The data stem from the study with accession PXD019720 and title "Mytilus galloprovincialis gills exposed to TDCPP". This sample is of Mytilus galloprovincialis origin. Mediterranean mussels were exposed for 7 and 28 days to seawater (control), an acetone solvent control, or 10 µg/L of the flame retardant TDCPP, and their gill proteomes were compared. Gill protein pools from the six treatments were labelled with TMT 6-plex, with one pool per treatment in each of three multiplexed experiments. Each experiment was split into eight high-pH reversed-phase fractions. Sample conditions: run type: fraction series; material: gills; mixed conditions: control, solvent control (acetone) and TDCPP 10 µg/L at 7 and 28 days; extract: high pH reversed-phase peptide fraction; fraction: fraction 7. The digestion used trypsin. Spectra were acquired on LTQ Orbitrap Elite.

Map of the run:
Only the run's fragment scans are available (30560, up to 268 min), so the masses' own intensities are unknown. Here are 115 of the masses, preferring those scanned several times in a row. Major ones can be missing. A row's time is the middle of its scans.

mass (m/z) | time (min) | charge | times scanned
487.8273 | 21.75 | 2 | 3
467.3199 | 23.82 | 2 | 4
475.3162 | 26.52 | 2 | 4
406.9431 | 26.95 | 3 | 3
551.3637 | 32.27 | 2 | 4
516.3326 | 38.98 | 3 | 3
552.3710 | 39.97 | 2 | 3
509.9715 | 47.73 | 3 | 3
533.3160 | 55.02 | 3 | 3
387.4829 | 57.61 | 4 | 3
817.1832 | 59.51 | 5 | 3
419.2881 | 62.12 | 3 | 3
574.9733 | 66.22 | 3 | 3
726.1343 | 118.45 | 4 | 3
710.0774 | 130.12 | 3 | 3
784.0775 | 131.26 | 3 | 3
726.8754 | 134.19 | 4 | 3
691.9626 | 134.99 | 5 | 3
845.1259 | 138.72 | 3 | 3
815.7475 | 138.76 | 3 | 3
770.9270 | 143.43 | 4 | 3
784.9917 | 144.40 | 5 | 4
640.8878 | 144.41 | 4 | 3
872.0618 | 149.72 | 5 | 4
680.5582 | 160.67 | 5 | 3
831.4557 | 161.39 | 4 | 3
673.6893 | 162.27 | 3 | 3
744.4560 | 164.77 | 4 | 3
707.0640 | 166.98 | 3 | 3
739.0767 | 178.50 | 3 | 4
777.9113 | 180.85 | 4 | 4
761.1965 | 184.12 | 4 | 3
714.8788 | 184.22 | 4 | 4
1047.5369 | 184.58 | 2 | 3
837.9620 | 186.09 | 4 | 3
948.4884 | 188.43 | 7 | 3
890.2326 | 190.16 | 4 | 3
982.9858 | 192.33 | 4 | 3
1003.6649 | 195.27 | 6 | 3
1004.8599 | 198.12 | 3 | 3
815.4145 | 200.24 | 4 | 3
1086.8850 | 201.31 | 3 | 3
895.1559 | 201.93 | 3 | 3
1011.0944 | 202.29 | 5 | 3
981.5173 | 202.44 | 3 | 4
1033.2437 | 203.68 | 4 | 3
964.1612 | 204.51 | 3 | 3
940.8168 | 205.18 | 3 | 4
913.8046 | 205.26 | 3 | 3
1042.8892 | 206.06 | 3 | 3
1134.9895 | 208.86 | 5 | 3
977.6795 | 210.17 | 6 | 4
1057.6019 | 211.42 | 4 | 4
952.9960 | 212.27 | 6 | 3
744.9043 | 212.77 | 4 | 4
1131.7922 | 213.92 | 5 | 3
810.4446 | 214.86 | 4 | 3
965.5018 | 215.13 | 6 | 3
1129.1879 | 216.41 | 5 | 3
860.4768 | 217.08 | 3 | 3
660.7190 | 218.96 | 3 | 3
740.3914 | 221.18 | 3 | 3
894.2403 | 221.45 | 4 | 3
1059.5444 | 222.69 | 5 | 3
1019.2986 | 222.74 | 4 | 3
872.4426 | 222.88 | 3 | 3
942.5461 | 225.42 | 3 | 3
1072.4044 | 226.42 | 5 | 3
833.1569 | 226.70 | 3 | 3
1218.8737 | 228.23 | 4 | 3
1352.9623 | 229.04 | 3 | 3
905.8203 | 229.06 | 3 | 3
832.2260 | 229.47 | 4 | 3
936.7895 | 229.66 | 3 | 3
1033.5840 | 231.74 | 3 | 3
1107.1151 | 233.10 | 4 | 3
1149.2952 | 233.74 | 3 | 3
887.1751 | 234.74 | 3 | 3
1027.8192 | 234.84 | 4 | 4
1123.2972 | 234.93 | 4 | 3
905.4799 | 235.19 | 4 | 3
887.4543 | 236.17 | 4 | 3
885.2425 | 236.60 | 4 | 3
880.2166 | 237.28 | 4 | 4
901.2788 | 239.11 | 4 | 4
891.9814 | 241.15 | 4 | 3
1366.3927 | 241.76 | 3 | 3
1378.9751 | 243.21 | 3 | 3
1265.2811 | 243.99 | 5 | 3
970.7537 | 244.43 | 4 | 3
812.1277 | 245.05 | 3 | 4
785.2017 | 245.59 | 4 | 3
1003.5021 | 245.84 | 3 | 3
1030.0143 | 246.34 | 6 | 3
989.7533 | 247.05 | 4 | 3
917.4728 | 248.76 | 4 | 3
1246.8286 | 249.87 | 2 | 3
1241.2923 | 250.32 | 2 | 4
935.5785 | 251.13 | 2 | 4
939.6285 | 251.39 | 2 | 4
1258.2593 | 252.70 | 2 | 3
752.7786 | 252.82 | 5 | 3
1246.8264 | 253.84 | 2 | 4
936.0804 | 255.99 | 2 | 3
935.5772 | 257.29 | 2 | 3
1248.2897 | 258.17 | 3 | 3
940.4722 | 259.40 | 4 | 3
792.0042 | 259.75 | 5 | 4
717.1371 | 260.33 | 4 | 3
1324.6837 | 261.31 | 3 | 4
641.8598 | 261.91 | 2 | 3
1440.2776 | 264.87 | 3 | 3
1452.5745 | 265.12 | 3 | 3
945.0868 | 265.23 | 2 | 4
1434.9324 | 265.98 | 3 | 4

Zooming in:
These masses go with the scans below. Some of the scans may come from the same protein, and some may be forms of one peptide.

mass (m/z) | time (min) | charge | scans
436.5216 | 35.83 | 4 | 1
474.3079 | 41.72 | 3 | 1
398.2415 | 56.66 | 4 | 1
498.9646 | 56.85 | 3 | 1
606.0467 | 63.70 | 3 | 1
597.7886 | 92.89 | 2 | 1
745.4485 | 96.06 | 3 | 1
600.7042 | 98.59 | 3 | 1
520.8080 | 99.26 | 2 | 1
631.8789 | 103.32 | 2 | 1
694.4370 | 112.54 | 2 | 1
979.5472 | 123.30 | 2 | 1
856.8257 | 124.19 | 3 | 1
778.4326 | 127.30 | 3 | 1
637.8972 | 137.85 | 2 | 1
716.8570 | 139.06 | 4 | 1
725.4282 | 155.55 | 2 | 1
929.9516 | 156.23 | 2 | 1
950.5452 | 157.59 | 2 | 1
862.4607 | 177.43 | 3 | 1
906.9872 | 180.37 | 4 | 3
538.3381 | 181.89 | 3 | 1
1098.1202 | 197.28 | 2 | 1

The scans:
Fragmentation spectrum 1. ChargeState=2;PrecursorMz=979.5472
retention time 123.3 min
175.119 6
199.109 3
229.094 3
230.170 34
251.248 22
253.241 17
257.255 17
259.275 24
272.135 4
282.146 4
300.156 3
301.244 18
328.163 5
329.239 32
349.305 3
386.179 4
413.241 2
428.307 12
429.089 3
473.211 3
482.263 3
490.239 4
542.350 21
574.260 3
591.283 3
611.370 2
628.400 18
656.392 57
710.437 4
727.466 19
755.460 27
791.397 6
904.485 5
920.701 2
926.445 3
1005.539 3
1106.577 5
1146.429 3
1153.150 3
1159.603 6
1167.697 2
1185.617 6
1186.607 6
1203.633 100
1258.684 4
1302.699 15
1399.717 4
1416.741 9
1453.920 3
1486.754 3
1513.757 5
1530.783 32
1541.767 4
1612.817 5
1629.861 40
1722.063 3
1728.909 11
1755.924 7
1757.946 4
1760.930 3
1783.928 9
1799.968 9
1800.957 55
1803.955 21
Fragment annotation:
m/z 175.119: y_1 +R
m/z 490.239: y_4 +SNN
m/z 591.283: y_5 +T
m/z 791.397: y_7 +SI
m/z 904.485: y_8 +L
m/z 1005.539: y_9 +T
m/z 1106.577: y_10 +T
m/z 1203.633: y_11 +P
m/z 1302.699: y_12 +V
m/z 1416.741: y_13 +N
m/z 1530.783: y_14 +N
m/z 1629.861: y_15 +V
m/z 329.239: b_1 +[TMT6plex]-V
m/z 428.307: b_2 +V
m/z 542.350: b_3 +N
m/z 656.392: b_4 +N
m/z 755.460: b_5 +V
m/z 1167.697: b_9
m/z 272.135: y_2-NH3
m/z 386.179: y_3-NH3
m/z 473.211: y_4-NH3
m/z 574.260: y_5-NH3
m/z 1185.617: y_11-H2O
m/z 1186.607: y_11-NH3
m/z 1399.717: y_13-NH3
m/z 1513.757: y_14-NH3
m/z 1612.817: y_15-NH3
m/z 301.244: a_1
m/z 628.400: a_4
m/z 727.466: a_5
m/z 199.109: PT internal
m/z 229.094: NN internal
m/z 282.146: PTT-H2O internal
m/z 300.156: PTT internal
m/z 328.163: VNN internal
m/z 413.241: PTTL internal
m/z 230.170: whole tag
Best match: [TMT6plex]-VVNNVPTTLSITSNNR (firm, 99%)
Protein: Hemicentin (MGAL_10B039176, A0A8B6HCL2)

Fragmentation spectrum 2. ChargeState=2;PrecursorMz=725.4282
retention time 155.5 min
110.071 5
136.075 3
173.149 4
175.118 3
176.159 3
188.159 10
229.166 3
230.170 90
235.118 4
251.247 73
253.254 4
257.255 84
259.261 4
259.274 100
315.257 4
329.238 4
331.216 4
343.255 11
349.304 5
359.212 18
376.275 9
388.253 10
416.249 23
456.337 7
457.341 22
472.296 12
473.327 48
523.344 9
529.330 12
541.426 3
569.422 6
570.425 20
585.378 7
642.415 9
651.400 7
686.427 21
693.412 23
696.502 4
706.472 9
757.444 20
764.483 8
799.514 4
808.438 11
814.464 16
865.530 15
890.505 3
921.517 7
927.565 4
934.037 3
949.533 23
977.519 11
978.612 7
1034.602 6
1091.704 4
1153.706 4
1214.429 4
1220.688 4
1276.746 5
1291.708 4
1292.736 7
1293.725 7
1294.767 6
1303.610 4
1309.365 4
Fragment annotation:
m/z 376.275: y_1 +K[TMT6plex]
m/z 473.327: y_2 +P
m/z 693.412: y_4 +GY
m/z 808.438: y_5 +D
m/z 921.517: y_6 +I
m/z 1034.602: y_7 +L
m/z 416.249: b_1 +[TMT6plex]-W
m/z 529.330: b_2 +L
m/z 642.415: b_3 +I
m/z 757.444: b_4 +D
m/z 814.464: b_5 +G
m/z 977.519: b_6 +Y
m/z 388.253: a_1
m/z 949.533: a_6
m/z 136.075: immonium Y
m/z 230.170: whole tag
Best match: [TMT6plex]-WLIDGYPK[TMT6plex] (firm, 99%)
Protein: Glycogen [starch] synthase (MGAL_10B011801, A0A8B6G054)

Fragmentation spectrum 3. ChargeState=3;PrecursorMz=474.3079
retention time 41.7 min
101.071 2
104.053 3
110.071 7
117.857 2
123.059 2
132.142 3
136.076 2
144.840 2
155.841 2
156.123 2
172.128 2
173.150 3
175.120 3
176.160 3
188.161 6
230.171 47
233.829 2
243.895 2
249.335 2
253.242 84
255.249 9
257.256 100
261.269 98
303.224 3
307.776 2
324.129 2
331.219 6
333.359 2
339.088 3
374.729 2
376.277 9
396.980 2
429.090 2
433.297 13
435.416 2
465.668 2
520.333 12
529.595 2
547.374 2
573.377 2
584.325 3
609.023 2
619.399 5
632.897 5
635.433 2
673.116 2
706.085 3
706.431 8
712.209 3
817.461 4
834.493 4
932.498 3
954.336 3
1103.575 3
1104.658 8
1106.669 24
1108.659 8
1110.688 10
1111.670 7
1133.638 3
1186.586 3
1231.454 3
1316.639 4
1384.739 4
Fragment annotation:
m/z 376.277: y_1 +K[TMT6plex]
m/z 433.297: y_2 +G
m/z 520.333: y_3 +S
m/z 619.399: y_4 +V
m/z 706.431: y_5 +S
m/z 834.493: y_6 +Q
m/z 817.461: y_6-NH3
m/z 101.071: immonium Q
m/z 230.171: whole tag
Best match: [TMT6plex]-K[TMT6plex]QSVSGK[TMT6plex] (good, 90%)
Protein: Katanin p80 WD40 repeat-containing subunit B1 (KATNB1, A0A8B6BKF1)

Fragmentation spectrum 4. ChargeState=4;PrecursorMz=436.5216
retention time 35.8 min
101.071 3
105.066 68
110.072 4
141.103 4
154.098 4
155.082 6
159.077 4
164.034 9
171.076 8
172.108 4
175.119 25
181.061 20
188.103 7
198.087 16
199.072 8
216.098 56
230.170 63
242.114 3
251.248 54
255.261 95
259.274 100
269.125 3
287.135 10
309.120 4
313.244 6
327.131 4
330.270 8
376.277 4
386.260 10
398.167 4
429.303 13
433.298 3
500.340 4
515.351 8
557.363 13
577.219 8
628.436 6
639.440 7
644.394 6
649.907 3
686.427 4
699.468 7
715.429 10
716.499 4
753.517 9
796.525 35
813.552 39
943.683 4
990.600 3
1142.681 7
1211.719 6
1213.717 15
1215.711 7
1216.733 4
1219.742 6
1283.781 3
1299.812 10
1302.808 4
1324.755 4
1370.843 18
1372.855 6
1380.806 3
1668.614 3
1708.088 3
Fragment annotation:
m/z 175.119: y_1 +R
m/z 716.499: y_4 +AIK[TMT6plex]
m/z 813.552: y_5 +P
m/z 216.098: b_2 +SQ
m/z 287.135: b_3 +A
m/z 515.351: y_2-NH3
m/z 628.436: y_3-NH3
m/z 699.468: y_4-NH3
m/z 796.525: y_5-NH3
m/z 198.087: b_2-H2O
m/z 199.072: b_2-NH3
m/z 269.125: b_3-H2O
m/z 188.103: a_2
m/z 500.340: AAK[TMT6plex] internal
m/z 557.363: GAAK[TMT6plex] internal
m/z 639.440: K[TMT6plex]PAI internal
m/z 101.071: immonium Q
m/z 230.170: whole tag
Best match: SQASGAAK[TMT6plex]PAIK[TMT6plex]R (firm, 99%)
Protein: Uncharacterized protein (MGAL_10B086790, A0A8B6C5U0)

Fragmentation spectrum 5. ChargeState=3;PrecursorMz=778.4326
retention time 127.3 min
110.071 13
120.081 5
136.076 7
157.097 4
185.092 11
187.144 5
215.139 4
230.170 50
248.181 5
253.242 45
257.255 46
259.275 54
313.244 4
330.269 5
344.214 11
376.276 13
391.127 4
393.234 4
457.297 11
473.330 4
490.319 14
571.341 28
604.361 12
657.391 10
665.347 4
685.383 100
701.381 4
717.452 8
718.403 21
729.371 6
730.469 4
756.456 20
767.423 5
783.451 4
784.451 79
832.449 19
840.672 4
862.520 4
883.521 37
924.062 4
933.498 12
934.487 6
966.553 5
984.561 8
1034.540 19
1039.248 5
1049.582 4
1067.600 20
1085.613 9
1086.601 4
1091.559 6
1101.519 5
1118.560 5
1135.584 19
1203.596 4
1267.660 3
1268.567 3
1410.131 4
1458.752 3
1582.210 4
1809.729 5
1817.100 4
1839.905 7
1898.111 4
Fragment annotation:
m/z 376.276: y_1 +K[TMT6plex]
m/z 490.319: y_2 +N
m/z 604.361: y_3 +N
m/z 718.403: y_4 +N
m/z 832.449: y_5 +N
m/z 933.498: y_6 +T
m/z 1034.540: y_7 +T
m/z 1135.584: y_8 +T
m/z 344.214: b_1 +[TMT6plex]-N
m/z 457.297: b_2 +I
m/z 571.341: b_3 +N
m/z 685.383: b_4 +N
m/z 784.451: b_5 +V
m/z 883.521: b_6 +V
m/z 984.561: b_7 +T
m/z 1085.613: b_8 +T
m/z 701.381: y_4-NH3
m/z 1118.560: y_8-NH3
m/z 767.423: b_5-NH3
m/z 966.553: b_7-H2O
m/z 1067.600: b_8-H2O
m/z 657.391: a_4
m/z 756.456: a_5
m/z 187.144: TI-CO internal
m/z 215.139: TI internal
m/z 230.170: whole tag
Best match: [TMT6plex]-NINNVVTTITTTNNNNK[TMT6plex] (firm, 99%)
Protein: Hemicentin (MGAL_10B039176, A0A8B6HCL2)

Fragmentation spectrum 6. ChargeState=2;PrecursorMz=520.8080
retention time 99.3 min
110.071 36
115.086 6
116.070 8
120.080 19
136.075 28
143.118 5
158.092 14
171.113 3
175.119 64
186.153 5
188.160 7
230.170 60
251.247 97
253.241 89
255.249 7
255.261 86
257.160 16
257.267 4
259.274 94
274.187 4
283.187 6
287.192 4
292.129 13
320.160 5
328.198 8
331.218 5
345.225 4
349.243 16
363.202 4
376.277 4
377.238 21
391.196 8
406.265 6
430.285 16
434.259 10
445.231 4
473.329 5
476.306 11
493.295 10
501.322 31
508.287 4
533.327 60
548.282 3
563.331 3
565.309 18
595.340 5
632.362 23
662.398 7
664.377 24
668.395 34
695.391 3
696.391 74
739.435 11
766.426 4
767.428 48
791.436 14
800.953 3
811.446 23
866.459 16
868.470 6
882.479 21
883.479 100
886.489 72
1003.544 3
Fragment annotation:
m/z 175.119: y_1 +R
m/z 274.187: y_2 +V
m/z 345.225: y_3 +A
m/z 508.287: y_4 +Y
m/z 565.309: y_5 +G
m/z 664.377: y_6 +V
m/z 377.238: b_1 +[TMT6plex]-F
m/z 476.306: b_2 +V
m/z 533.327: b_3 +G
m/z 696.391: b_4 +Y
m/z 767.428: b_5 +A
m/z 158.092: y_1-NH3
m/z 257.160: y_2-NH3
m/z 328.198: y_3-NH3
m/z 548.282: y_5-NH3
m/z 349.243: a_1
m/z 668.395: a_4
m/z 739.435: a_5
m/z 292.129: GYA internal
m/z 320.160: VGY internal
m/z 391.196: VGYA internal
m/z 120.080: immonium F
m/z 136.075: immonium Y
m/z 230.170: whole tag
Best match: [TMT6plex]-FVGYAVR (firm, 99%)
Protein: TEPP protein (MGAL_10B057165, A0A8B6EWV8)

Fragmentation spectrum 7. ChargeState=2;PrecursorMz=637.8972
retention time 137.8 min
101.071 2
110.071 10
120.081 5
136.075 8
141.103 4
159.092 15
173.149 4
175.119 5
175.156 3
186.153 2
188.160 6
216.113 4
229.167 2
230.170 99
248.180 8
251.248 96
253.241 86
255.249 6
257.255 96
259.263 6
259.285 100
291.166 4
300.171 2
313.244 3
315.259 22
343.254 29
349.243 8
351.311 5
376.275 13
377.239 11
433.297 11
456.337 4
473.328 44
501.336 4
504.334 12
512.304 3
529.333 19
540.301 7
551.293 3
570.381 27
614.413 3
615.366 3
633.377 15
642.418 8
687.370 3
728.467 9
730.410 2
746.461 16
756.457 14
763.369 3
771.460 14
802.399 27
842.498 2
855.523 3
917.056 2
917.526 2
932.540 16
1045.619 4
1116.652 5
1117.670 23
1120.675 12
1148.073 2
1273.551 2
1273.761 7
Fragment annotation:
m/z 376.275: y_1 +K[TMT6plex]
m/z 433.297: y_2 +G
m/z 504.334: y_3 +A
m/z 633.377: y_4 +E
m/z 746.461: y_5 +L
m/z 932.540: y_6 +W
m/z 343.254: b_1 +[TMT6plex]-L
m/z 529.333: b_2 +W
m/z 642.418: b_3 +L
m/z 771.460: b_4 +E
m/z 842.498: b_5 +A
m/z 615.366: y_4-H2O
m/z 315.259: a_1
m/z 501.336: a_2
m/z 159.092: immonium W
m/z 230.170: whole tag
Best match: [TMT6plex]-LWLEAGK[TMT6plex] (firm, 99%)
Protein: Uncharacterized protein (MGAL_10B041722, A0A8B6D713)

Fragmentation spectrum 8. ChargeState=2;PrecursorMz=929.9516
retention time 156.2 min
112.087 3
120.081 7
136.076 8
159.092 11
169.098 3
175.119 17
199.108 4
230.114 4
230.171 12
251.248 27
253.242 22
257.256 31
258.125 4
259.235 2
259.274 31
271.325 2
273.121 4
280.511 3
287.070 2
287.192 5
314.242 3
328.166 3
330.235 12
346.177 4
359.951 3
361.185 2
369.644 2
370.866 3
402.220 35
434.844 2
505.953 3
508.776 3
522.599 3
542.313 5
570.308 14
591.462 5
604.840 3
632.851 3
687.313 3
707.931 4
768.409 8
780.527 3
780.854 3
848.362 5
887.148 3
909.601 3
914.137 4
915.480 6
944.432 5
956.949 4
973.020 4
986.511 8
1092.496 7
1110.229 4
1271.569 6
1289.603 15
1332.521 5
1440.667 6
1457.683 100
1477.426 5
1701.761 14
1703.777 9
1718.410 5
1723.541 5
Fragment annotation:
m/z 175.119: y_1 +R
m/z 361.185: y_3 +AD
m/z 687.313: y_5 +YY
m/z 944.432: y_7 +AW
m/z 1289.603: y_10 +PTF
m/z 1457.683: y_12 +PA
m/z 287.192: b_1 +[TMT6plex]-G
m/z 402.220: b_2 +D
m/z 570.308: b_4 +PA
m/z 768.409: b_6 +PT
m/z 915.480: b_7 +F
m/z 986.511: b_8 +A
m/z 273.121: y_2-NH3
m/z 1271.569: y_10-H2O
m/z 1440.667: y_12-NH3
m/z 542.313: a_4
m/z 169.098: PA internal
m/z 199.108: PT internal
m/z 258.125: AW internal
m/z 328.166: PTF-H2O internal
m/z 346.177: PTF internal
m/z 112.087: immonium R-NH3
m/z 120.081: immonium F
m/z 136.076: immonium Y
m/z 159.092: immonium W
m/z 230.171: whole tag
Best match: [TMT6plex]-GDPAPTFAWYYADR (firm, 99%)
Protein: Hemicentin (MGAL_10B039176, A0A8B6HCL2)

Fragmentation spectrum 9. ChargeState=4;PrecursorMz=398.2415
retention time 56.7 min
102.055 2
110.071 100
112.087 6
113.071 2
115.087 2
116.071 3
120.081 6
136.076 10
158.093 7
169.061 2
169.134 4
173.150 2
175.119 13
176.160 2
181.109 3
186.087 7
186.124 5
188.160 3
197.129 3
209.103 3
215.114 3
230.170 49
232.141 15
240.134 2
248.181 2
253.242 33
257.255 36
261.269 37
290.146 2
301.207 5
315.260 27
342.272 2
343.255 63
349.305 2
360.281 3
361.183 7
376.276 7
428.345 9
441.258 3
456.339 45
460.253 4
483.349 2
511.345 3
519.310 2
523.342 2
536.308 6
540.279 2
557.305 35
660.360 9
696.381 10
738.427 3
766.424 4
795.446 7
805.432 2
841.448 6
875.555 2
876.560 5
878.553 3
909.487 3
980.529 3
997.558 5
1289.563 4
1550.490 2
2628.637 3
Fragment annotation:
m/z 175.119: y_1 +R
m/z 232.141: y_2 +G
m/z 361.183: y_3 +E
m/z 460.253: y_4 +V
m/z 557.305: y_5 +P
m/z 997.558: y_9
m/z 343.255: b_1 +[TMT6plex]-L
m/z 456.339: b_2 +I
m/z 158.093: y_1-NH3
m/z 215.114: y_2-NH3
m/z 540.279: y_5-NH3
m/z 696.381: y_6-NH3
m/z 795.446: y_7-NH3
m/z 909.487: y_8-NH3
m/z 980.529: y_9-NH3
m/z 315.260: a_1
m/z 428.345: a_2
m/z 169.134: PV-CO internal
m/z 181.109: HA-CO internal
m/z 186.087: AN internal
m/z 197.129: PV internal
m/z 209.103: HA internal
m/z 441.258: ANVR internal
m/z 102.055: immonium E
m/z 110.071: immonium H
m/z 112.087: immonium R-NH3
m/z 230.170: whole tag
Best match: [TMT6plex]-LIHANVRPVEGR (firm, 99%)
Protein: Phytanoyl-CoA dioxygenase (MGAL_10B077246, A0A8B6CR31)

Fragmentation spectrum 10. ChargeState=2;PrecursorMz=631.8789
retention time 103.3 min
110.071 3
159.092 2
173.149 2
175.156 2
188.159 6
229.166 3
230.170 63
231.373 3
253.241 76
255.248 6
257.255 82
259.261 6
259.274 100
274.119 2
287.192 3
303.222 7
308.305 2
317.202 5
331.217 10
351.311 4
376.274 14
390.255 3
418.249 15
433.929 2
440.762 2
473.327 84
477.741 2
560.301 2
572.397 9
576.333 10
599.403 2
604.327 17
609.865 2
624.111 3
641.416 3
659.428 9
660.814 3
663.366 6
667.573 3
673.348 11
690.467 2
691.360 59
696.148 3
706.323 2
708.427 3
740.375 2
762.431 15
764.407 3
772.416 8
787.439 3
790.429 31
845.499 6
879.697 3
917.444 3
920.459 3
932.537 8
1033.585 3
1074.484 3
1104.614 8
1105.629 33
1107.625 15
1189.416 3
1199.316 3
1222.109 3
Fragment annotation:
m/z 376.274: y_1 +K[TMT6plex]
m/z 473.327: y_2 +P
m/z 572.397: y_3 +V
m/z 659.428: y_4 +S
m/z 845.499: y_5 +W
m/z 932.537: y_6 +S
m/z 331.217: b_1 +[TMT6plex]-T
m/z 418.249: b_2 +S
m/z 604.327: b_3 +W
m/z 691.360: b_4 +S
m/z 790.429: b_5 +V
m/z 641.416: y_4-H2O
m/z 673.348: b_4-H2O
m/z 772.416: b_5-H2O
m/z 303.222: a_1
m/z 390.255: a_2
m/z 576.333: a_3
m/z 663.366: a_4
m/z 762.431: a_5
m/z 159.092: immonium W
m/z 230.170: whole tag
Best match: [TMT6plex]-TSWSVPK[TMT6plex] (firm, 99%)
Protein: Uncharacterized protein (MGAL_10B007154, A0A8B6E653)

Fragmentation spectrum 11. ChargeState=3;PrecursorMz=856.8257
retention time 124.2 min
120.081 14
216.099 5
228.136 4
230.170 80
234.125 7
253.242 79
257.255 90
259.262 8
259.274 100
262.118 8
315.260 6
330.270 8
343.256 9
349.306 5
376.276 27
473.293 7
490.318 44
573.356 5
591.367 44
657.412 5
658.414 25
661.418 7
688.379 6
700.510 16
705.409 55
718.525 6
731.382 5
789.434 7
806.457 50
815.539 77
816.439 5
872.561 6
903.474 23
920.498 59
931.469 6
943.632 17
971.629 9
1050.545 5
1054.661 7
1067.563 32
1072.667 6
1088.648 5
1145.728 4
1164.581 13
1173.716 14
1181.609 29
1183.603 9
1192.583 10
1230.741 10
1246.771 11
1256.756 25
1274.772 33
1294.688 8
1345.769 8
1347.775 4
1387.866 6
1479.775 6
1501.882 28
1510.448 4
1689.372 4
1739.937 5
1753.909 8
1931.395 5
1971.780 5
Fragment annotation:
m/z 376.276: y_1 +K[TMT6plex]
m/z 490.318: y_2 +N
m/z 591.367: y_3 +T
m/z 705.409: y_4 +N
m/z 806.457: y_5 +T
m/z 920.498: y_6 +N
m/z 1067.563: y_7 +F
m/z 1181.609: y_8 +N
m/z 1294.688: y_9 +I
m/z 1753.909: y_14
m/z 343.256: b_1 +[TMT6plex]-I
m/z 700.510: b_2 +K[TMT6plex]
m/z 815.539: b_3 +N[Deamidated]
m/z 872.561: b_4 +G
m/z 971.629: b_5 +V
m/z 1072.667: b_6 +T
m/z 1173.716: b_7 +T
m/z 1274.772: b_8 +T
m/z 1387.866: b_9 +I
m/z 1501.882: b_10 +N
m/z 473.293: y_2-NH3
m/z 573.356: y_3-H2O
m/z 688.379: y_4-NH3
m/z 789.434: y_5-NH3
m/z 903.474: y_6-NH3
m/z 1050.545: y_7-NH3
m/z 1164.581: y_8-NH3
m/z 1479.775: y_11-NH3
m/z 1054.661: b_6-H2O
m/z 1256.756: b_8-H2O
m/z 315.260: a_1
m/z 943.632: a_5
m/z 1145.728: a_7
m/z 1246.771: a_8
m/z 216.099: NT internal
m/z 228.136: IN internal
m/z 234.125: NF-CO internal
m/z 262.118: NF internal
m/z 120.081: immonium F
m/z 230.170: whole tag
Best match: [TMT6plex]-IK[TMT6plex]N[Deamidated]GVTTTINFNTNTNK[TMT6plex] (firm, 99%)
Protein: Hemicentin (MGAL_10B039176, A0A8B6HCL2)

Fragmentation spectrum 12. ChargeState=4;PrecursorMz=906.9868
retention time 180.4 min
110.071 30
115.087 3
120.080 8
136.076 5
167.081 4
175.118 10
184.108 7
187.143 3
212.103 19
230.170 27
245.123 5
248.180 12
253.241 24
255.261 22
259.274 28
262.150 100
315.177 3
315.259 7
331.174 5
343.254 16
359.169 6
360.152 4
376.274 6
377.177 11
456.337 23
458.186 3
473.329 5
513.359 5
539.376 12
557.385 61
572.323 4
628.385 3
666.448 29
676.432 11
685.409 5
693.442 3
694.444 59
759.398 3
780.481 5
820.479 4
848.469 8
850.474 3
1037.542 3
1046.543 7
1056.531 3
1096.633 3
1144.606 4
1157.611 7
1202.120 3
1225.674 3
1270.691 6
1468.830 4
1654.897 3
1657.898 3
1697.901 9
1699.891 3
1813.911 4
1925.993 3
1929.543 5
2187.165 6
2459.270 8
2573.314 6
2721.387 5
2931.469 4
Fragment annotation: no ion series assigned
Best match: none found

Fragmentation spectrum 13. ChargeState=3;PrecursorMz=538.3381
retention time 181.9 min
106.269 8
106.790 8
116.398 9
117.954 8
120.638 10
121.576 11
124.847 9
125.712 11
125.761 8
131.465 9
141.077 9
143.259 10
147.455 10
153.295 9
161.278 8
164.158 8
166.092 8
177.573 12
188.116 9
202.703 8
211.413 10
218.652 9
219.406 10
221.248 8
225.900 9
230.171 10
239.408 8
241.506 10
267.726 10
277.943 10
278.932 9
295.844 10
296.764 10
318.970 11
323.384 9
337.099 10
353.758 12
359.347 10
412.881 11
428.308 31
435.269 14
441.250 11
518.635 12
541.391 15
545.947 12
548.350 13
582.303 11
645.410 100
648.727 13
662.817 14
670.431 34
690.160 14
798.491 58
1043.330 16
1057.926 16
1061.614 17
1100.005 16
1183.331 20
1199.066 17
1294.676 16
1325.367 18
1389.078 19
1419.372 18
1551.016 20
Fragment annotation:
m/z 435.269: y_3 +FIR
m/z 548.350: y_4 +I
m/z 645.410: y_5 +P
m/z 428.308: b_2 +[TMT6plex]-VV
m/z 541.391: b_3 +I
m/z 670.431: b_4 +E
m/z 798.491: b_6 +AG
m/z 230.171: whole tag
Best match: [TMT6plex]-VVIEAGAVPIFIR (firm, 99%)
Protein: Importin subunit alpha (MGAL_10B011158, A0A8B6EZB4)

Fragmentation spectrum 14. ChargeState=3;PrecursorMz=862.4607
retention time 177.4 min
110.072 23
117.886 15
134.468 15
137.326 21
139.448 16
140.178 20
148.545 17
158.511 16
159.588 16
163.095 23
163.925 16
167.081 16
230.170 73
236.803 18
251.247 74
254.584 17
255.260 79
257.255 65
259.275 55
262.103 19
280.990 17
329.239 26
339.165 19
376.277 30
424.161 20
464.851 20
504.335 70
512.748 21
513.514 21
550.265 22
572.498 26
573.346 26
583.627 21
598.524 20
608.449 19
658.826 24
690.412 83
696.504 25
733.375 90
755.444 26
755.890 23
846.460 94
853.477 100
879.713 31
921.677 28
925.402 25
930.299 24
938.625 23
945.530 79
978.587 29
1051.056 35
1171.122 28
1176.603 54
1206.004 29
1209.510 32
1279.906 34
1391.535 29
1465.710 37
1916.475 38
Fragment annotation:
m/z 376.277: y_1 +K[TMT6plex]
m/z 504.335: y_2 +Q
m/z 690.412: y_3 +W
m/z 853.477: y_4 +Y
m/z 573.346: b_3 +[TMT6plex]-TLE
m/z 733.375: b_4 +C[Carbamidomethyl]
m/z 846.460: b_5 +L
m/z 945.530: b_6 +V
m/z 1176.603: b_9 +SGS
m/z 550.265: SIYW internal
m/z 230.170: whole tag
Best match: [TMT6plex]-TLEC[Carbamidomethyl]LVSGSPSATSIYWQK[TMT6plex] (firm, 99%)
Protein: Hemicentin (MGAL_10B039176, A0A8B6HCL2)

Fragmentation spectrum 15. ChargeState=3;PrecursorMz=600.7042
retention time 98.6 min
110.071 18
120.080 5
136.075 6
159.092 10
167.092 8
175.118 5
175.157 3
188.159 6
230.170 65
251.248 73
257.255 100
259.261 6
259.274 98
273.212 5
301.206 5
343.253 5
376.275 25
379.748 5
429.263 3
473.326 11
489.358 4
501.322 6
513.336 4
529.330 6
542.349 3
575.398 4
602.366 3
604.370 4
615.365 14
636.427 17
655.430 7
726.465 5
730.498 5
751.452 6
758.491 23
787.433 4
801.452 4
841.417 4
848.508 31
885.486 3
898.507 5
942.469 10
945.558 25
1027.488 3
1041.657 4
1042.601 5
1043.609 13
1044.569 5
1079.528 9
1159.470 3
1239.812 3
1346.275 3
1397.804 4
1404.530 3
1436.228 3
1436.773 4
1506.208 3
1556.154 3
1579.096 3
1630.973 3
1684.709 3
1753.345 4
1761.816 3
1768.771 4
Fragment annotation:
m/z 376.275: y_1 +K[TMT6plex]
m/z 489.358: y_2 +L
m/z 636.427: y_3 +F
m/z 751.452: y_4 +D
m/z 848.508: y_5 +P
m/z 945.558: y_6 +P
m/z 1042.601: y_7 +P
m/z 758.491: b_3 +[TMT6plex]-GK[TMT6plex]N
m/z 379.748: b_3++
m/z 730.498: a_3
m/z 120.080: immonium F
m/z 230.170: whole tag
Best match: [TMT6plex]-GK[TMT6plex]NPPPDFLK[TMT6plex] (firm, 99%)
Protein: Importin subunit alpha (MGAL_10B011158, A0A8B6EZB4)

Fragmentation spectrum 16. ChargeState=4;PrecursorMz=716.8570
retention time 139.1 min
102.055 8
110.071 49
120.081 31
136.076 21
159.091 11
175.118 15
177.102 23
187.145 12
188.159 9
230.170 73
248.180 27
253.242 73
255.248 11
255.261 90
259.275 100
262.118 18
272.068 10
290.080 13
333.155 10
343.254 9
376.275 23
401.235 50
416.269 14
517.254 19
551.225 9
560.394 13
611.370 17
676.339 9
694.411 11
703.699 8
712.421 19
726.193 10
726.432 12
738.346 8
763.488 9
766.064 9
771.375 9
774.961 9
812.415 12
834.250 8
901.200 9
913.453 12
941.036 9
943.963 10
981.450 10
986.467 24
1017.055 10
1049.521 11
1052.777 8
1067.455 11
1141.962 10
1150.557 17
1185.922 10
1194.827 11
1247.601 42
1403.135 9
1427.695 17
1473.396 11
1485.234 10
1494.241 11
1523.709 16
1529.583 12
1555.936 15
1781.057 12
Fragment annotation:
m/z 175.118: y_1 +R
m/z 1049.521: y_8
m/z 1150.557: y_9 +T
m/z 1247.601: y_10 +P
m/z 401.235: b_2 +[TMT6plex]-GN
m/z 611.370: b_4 +PI
m/z 712.421: b_5 +T
m/z 694.411: b_5-H2O
m/z 102.055: immonium E
m/z 110.071: immonium H
m/z 136.076: immonium Y
m/z 159.091: immonium W
m/z 230.170: whole tag
Best match: [TMT6plex]-GNPITLEC[Carbamidomethyl]EVTSSPTHTSVYWTR (good, 90%)
Protein: Hemicentin (MGAL_10B039176, A0A8B6HCL2)

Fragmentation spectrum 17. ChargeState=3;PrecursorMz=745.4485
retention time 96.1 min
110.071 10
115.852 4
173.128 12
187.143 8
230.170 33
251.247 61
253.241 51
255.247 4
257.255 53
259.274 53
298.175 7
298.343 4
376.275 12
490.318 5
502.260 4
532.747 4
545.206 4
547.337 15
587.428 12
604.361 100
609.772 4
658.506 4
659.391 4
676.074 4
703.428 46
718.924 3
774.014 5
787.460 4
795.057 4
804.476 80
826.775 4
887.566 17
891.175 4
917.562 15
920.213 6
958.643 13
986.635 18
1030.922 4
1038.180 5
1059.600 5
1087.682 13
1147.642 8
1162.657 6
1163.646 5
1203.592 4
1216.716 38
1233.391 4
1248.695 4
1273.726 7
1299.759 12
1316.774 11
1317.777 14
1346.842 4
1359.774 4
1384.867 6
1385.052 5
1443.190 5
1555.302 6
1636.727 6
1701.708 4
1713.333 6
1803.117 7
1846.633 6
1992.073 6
Fragment annotation:
m/z 376.275: y_1 +K[TMT6plex]
m/z 490.318: y_2 +N
m/z 547.337: y_3 +G
m/z 604.361: y_4 +G
m/z 703.428: y_5 +V
m/z 804.476: y_6 +T
m/z 917.562: y_7 +I
m/z 1147.642: y_9 +ET
m/z 1248.695: y_10 +T
m/z 587.428: b_1 +[TMT6plex]-K[TMT6plex]
m/z 887.566: b_5
m/z 986.635: b_6 +V
m/z 1087.682: b_7 +T
m/z 1216.716: b_8 +E
m/z 1317.777: b_9 +T
m/z 659.391: b_9++
m/z 1299.759: b_9-H2O
m/z 658.506: a_2
m/z 958.643: a_6
m/z 230.170: whole tag
Best match: [TMT6plex]-K[TMT6plex]VSGGVTETITVGGNK[TMT6plex] (firm, 99%)
Protein: Hemicentin (MGAL_10B039176, A0A8B6HCL2)

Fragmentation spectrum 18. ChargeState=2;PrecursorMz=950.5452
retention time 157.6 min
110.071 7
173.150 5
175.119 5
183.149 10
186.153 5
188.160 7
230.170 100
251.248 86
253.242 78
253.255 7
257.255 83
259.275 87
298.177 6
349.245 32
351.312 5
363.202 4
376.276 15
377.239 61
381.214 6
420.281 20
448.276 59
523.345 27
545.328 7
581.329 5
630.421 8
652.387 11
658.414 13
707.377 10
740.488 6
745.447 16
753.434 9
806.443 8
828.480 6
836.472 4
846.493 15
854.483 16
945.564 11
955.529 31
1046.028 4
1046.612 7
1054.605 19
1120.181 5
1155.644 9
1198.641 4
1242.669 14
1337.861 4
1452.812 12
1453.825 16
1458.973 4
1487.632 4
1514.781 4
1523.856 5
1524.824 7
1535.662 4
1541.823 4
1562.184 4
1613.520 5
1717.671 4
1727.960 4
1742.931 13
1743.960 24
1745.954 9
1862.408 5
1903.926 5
Fragment annotation:
m/z 376.276: y_1 +K[TMT6plex]
m/z 523.345: y_2 +F
m/z 652.387: y_3 +E
m/z 753.434: y_4 +T
m/z 854.483: y_5 +T
m/z 955.529: y_6 +T
m/z 1054.605: y_7 +V
m/z 1155.644: y_8 +T
m/z 1242.669: y_9 +S
m/z 1452.812: y_11 +PI
m/z 1523.856: y_12 +A
m/z 377.239: b_1 +[TMT6plex]-F
m/z 448.276: b_2 +A
m/z 545.328: b_3 +P
m/z 658.414: b_4 +I
m/z 745.447: b_5 +S
m/z 846.493: b_6 +T
m/z 945.564: b_7 +V
m/z 1046.612: b_8 +T
m/z 1524.824: b_12
m/z 836.472: y_5-H2O
m/z 828.480: b_6-H2O
m/z 349.245: a_1
m/z 420.281: a_2
m/z 630.421: a_4
m/z 298.177: PIS internal
m/z 230.170: whole tag
m/z 1453.825: y_11 iso1
Best match: [TMT6plex]-FAPISTVTTTEFK[TMT6plex] (firm, 99%)
Protein: Hemicentin (MGAL_10B039176, A0A8B6HCL2)

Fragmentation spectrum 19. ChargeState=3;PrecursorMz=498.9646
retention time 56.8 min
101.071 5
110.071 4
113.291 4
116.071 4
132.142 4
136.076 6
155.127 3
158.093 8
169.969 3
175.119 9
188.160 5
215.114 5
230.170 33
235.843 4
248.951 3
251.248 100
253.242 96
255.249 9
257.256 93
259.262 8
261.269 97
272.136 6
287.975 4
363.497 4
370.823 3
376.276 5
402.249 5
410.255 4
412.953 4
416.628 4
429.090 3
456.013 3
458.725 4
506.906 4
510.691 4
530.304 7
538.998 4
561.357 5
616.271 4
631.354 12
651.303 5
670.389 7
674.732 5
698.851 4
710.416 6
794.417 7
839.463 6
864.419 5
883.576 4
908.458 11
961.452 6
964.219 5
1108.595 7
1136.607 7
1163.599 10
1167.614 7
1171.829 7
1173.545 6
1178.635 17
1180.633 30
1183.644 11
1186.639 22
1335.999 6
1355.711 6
Fragment annotation:
m/z 175.119: y_1 +R
m/z 402.249: y_4 +LGG
m/z 530.304: y_5 +Q
m/z 631.354: y_6 +T
m/z 794.417: y_7 +Y
m/z 908.458: y_8 +N
m/z 158.093: y_1-NH3
m/z 215.114: y_2-NH3
m/z 272.136: y_3-NH3
m/z 101.071: immonium Q
m/z 136.076: immonium Y
m/z 230.170: whole tag
Best match: [TMT6plex]-K[TMT6plex]NYTQLGGR (good, 90%)
Protein: Ankyrin repeat domain-containing protein 42 (MGAL_10B060146, A0A8B6BDE4)

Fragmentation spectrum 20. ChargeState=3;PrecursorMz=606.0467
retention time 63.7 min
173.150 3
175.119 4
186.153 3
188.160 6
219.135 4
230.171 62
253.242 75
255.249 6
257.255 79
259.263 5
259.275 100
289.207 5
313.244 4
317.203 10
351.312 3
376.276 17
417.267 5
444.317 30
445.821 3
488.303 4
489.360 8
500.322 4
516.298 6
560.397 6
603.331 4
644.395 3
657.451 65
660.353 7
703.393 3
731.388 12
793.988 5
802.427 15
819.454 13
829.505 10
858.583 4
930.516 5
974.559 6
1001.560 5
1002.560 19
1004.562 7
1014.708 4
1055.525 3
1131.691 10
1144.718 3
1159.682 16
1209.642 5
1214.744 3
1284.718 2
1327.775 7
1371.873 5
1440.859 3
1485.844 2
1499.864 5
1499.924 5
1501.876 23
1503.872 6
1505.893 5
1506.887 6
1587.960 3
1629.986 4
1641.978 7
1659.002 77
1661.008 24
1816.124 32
Fragment annotation:
m/z 376.276: y_1 +K[TMT6plex]
m/z 489.360: y_2 +I
m/z 560.397: y_3 +A
m/z 657.451: y_4 +P
m/z 1014.708: y_5 +K[TMT6plex]
m/z 1371.873: y_10
m/z 1499.924: y_11 +Q
m/z 317.203: b_1 +[TMT6plex]-S
m/z 516.298: b_3 +QA
m/z 603.331: b_4 +S
m/z 660.353: b_5 +G
m/z 731.388: b_6 +A
m/z 802.427: b_7 +A
m/z 1159.682: b_8 +K[TMT6plex]
m/z 1327.775: b_10 +PA
m/z 1440.859: b_11 +I
m/z 289.207: a_1
m/z 417.267: a_2
m/z 488.303: a_3
m/z 703.393: a_6
m/z 1131.691: a_8
m/z 1816.124: parent
m/z 230.171: whole tag
Best match: [TMT6plex]-SQASGAAK[TMT6plex]PAIK[TMT6plex] (firm, 99%)
Protein: Uncharacterized protein (MGAL_10B086790, A0A8B6C5U0)

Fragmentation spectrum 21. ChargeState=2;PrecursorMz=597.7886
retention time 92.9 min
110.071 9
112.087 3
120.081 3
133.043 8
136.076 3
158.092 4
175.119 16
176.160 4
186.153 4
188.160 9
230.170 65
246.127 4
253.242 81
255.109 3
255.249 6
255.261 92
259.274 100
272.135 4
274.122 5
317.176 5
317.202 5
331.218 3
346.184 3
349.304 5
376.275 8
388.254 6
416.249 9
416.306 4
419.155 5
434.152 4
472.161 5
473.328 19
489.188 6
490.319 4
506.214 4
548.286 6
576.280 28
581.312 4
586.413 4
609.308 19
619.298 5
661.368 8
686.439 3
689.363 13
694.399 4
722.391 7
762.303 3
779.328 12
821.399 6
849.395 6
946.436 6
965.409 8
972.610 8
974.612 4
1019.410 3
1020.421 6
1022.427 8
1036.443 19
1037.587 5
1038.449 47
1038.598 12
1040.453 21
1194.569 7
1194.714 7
Fragment annotation:
m/z 175.119: y_1 +R
m/z 346.184: y_3 +GN
m/z 506.214: y_4 +C[Carbamidomethyl]
m/z 619.298: y_5 +L
m/z 779.328: y_6 +C[Carbamidomethyl]
m/z 416.249: b_1 +[TMT6plex]-W
m/z 576.280: b_2 +C[Carbamidomethyl]
m/z 689.363: b_3 +L
m/z 849.395: b_4 +C[Carbamidomethyl]
m/z 158.092: y_1-NH3
m/z 272.135: y_2-NH3
m/z 489.188: y_4-NH3
m/z 762.303: y_6-NH3
m/z 388.254: a_1
m/z 548.286: a_2
m/z 661.368: a_3
m/z 821.399: a_4
m/z 1194.569: parent
m/z 112.087: immonium R-NH3
m/z 133.043: immonium C(cam)
m/z 230.170: whole tag
Best match: [TMT6plex]-WC[Carbamidomethyl]LC[Carbamidomethyl]GNR (firm, 98%)
Protein: WSC domain-containing protein (MGAL_10B067460, A0A8B6EF31)

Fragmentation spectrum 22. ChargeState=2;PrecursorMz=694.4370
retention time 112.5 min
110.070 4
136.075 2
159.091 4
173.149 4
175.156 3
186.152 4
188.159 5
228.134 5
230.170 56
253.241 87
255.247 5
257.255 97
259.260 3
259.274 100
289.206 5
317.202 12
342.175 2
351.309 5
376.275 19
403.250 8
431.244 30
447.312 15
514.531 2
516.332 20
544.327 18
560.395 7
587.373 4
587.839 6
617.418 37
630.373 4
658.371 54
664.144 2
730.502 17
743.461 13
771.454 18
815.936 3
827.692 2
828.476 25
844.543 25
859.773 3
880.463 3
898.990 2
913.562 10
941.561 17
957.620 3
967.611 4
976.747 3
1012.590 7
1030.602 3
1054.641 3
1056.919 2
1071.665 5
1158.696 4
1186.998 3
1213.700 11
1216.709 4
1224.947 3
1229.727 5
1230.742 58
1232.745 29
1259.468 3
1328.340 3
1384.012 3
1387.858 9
Fragment annotation:
m/z 376.275: y_1 +K[TMT6plex]
m/z 447.312: y_2 +A
m/z 560.395: y_3 +L
m/z 617.418: y_4 +G
m/z 730.502: y_5 +I
m/z 844.543: y_6 +N
m/z 957.620: y_7 +I
m/z 1071.665: y_8 +N
m/z 317.202: b_1 +[TMT6plex]-S
m/z 431.244: b_2 +N
m/z 544.327: b_3 +I
m/z 658.371: b_4 +N
m/z 771.454: b_5 +I
m/z 828.476: b_6 +G
m/z 941.561: b_7 +L
m/z 1012.590: b_8 +A
m/z 1054.641: y_8-NH3
m/z 289.206: a_1
m/z 403.250: a_2
m/z 516.332: a_3
m/z 630.373: a_4
m/z 743.461: a_5
m/z 913.562: a_7
m/z 1387.858: parent
m/z 342.175: NIN internal
m/z 230.170: whole tag
Best match: [TMT6plex]-SNINIGLAK[TMT6plex] (firm, 99%)
Protein: Hemicentin (MGAL_10B039176, A0A8B6HCL2)

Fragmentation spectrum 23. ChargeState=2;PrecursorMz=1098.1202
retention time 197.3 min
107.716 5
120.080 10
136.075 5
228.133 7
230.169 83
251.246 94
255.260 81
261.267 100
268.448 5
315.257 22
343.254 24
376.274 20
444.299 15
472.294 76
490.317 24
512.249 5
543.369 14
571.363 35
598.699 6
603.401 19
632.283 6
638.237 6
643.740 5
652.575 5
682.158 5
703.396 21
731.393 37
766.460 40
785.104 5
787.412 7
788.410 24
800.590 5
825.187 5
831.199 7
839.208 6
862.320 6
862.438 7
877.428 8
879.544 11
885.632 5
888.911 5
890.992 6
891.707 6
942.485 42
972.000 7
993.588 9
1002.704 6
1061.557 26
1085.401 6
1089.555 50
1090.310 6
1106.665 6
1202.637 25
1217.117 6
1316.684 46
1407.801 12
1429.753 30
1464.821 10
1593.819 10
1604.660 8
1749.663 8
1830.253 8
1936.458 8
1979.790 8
Fragment annotation:
m/z 376.274: y_1 +K[TMT6plex]
m/z 490.317: y_2 +N
m/z 603.401: y_3 +L
m/z 766.460: y_4 +Y
m/z 879.544: y_5 +I
m/z 993.588: y_6 +N
m/z 1106.665: y_7 +I
m/z 1407.801: y_10 +PGF
m/z 1464.821: y_11 +G
m/z 343.254: b_1 +[TMT6plex]-L
m/z 472.294: b_2 +E
m/z 571.363: b_3 +V
m/z 731.393: b_4 +C[Carbamidomethyl]
m/z 788.410: b_5 +G
m/z 942.485: b_7 +PG
m/z 1089.555: b_8 +F
m/z 1202.637: b_9 +I
m/z 1316.684: b_10 +N
m/z 1429.753: b_11 +I
m/z 315.257: a_1
m/z 444.299: a_2
m/z 543.369: a_3
m/z 703.396: a_4
m/z 1061.557: a_8
m/z 228.133: IN internal
m/z 120.080: immonium F
m/z 136.075: immonium Y
m/z 230.169: whole tag
Best match: [TMT6plex]-LEVC[Carbamidomethyl]GPGFINIYLNK[TMT6plex] (firm, 99%)
Protein: arginine--tRNA ligase (MGAL_10B089618, A0A8B6FFP7)

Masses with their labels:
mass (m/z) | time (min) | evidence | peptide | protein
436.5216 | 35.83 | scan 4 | SQASGAAK[TMT6plex]PAIK[TMT6plex]R | Uncharacterized protein (A0A8B6C5U0)
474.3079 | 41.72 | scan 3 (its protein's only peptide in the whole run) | [TMT6plex]-K[TMT6plex]QSVSGK[TMT6plex] | KATNB1 (rests on one peptide)
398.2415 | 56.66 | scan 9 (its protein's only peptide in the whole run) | [TMT6plex]-LIHANVRPVEGR | Phytanoyl-CoA dioxygenase (A0A8B6CR31) (rests on one peptide)
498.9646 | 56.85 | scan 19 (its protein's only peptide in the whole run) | [TMT6plex]-K[TMT6plex]NYTQLGGR | Ankyrin repeat domain-containing protein 42 (A0A8B6BDE4) (rests on one peptide)
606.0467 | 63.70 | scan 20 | [TMT6plex]-SQASGAAK[TMT6plex]PAIK[TMT6plex] | Uncharacterized protein (A0A8B6C5U0)
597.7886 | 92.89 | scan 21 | [TMT6plex]-WC[Carbamidomethyl]LC[Carbamidomethyl]GNR | WSC domain-containing protein (A0A8B6EF31)
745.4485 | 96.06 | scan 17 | [TMT6plex]-K[TMT6plex]VSGGVTETITVGGNK[TMT6plex] | Hemicentin (A0A8B6HCL2)
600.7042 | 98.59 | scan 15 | [TMT6plex]-GK[TMT6plex]NPPPDFLK[TMT6plex] | Importin subunit alpha (A0A8B6EZB4)
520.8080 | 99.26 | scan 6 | [TMT6plex]-FVGYAVR | TEPP protein (A0A8B6EWV8)
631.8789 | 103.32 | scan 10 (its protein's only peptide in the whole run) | [TMT6plex]-TSWSVPK[TMT6plex] | Uncharacterized protein (A0A8B6E653) (rests on one peptide)
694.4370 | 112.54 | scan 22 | [TMT6plex]-SNINIGLAK[TMT6plex] | Hemicentin (A0A8B6HCL2)
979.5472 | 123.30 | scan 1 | [TMT6plex]-VVNNVPTTLSITSNNR | Hemicentin (A0A8B6HCL2)
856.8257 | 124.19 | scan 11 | [TMT6plex]-IK[TMT6plex]N[Deamidated]GVTTTINFNTNTNK[TMT6plex] | Hemicentin (A0A8B6HCL2)
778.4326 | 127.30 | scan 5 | [TMT6plex]-NINNVVTTITTTNNNNK[TMT6plex] | Hemicentin (A0A8B6HCL2)
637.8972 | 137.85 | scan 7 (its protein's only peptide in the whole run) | [TMT6plex]-LWLEAGK[TMT6plex] | Uncharacterized protein (A0A8B6D713) (rests on one peptide)
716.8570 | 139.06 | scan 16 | [TMT6plex]-GNPITLEC[Carbamidomethyl]EVTSSPTHTSVYWTR | Hemicentin (A0A8B6HCL2)
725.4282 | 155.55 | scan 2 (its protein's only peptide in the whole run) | [TMT6plex]-WLIDGYPK[TMT6plex] | Glycogen [starch] synthase (A0A8B6G054) (rests on one peptide)
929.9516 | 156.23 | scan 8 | [TMT6plex]-GDPAPTFAWYYADR | Hemicentin (A0A8B6HCL2)
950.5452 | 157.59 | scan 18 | [TMT6plex]-FAPISTVTTTEFK[TMT6plex] | Hemicentin (A0A8B6HCL2)
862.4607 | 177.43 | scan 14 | [TMT6plex]-TLEC[Carbamidomethyl]LVSGSPSATSIYWQK[TMT6plex] | Hemicentin (A0A8B6HCL2)
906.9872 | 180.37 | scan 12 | unassigned | -
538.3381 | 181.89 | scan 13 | [TMT6plex]-VVIEAGAVPIFIR | Importin subunit alpha (A0A8B6EZB4)
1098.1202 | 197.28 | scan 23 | [TMT6plex]-LEVC[Carbamidomethyl]GPGFINIYLNK[TMT6plex] | arginine--tRNA ligase (A0A8B6FFP7)

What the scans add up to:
- Scans 1, 5, 8, 11, 14, 16, 17, 18 and 22: 9 peptides of Hemicentin (MGAL_10B039176, A0A8B6HCL2). These scans cover residues 1376-1392, 1988-1996, 2063-2081, 2285-2301, 3565-3587, 3687-3702, 3874-3889, 3965-3978 and 4020-4032 of its 4279 residues.
- Scans 4 and 20: 2 peptides of Uncharacterized protein (MGAL_10B086790, A0A8B6C5U0). These scans cover residues 174-186 of its 209 residues.
- Scans 13 and 15: 2 peptides of Importin subunit alpha (MGAL_10B011158, A0A8B6EZB4). These scans cover residues 159-171 and 237-246 of its 532 residues.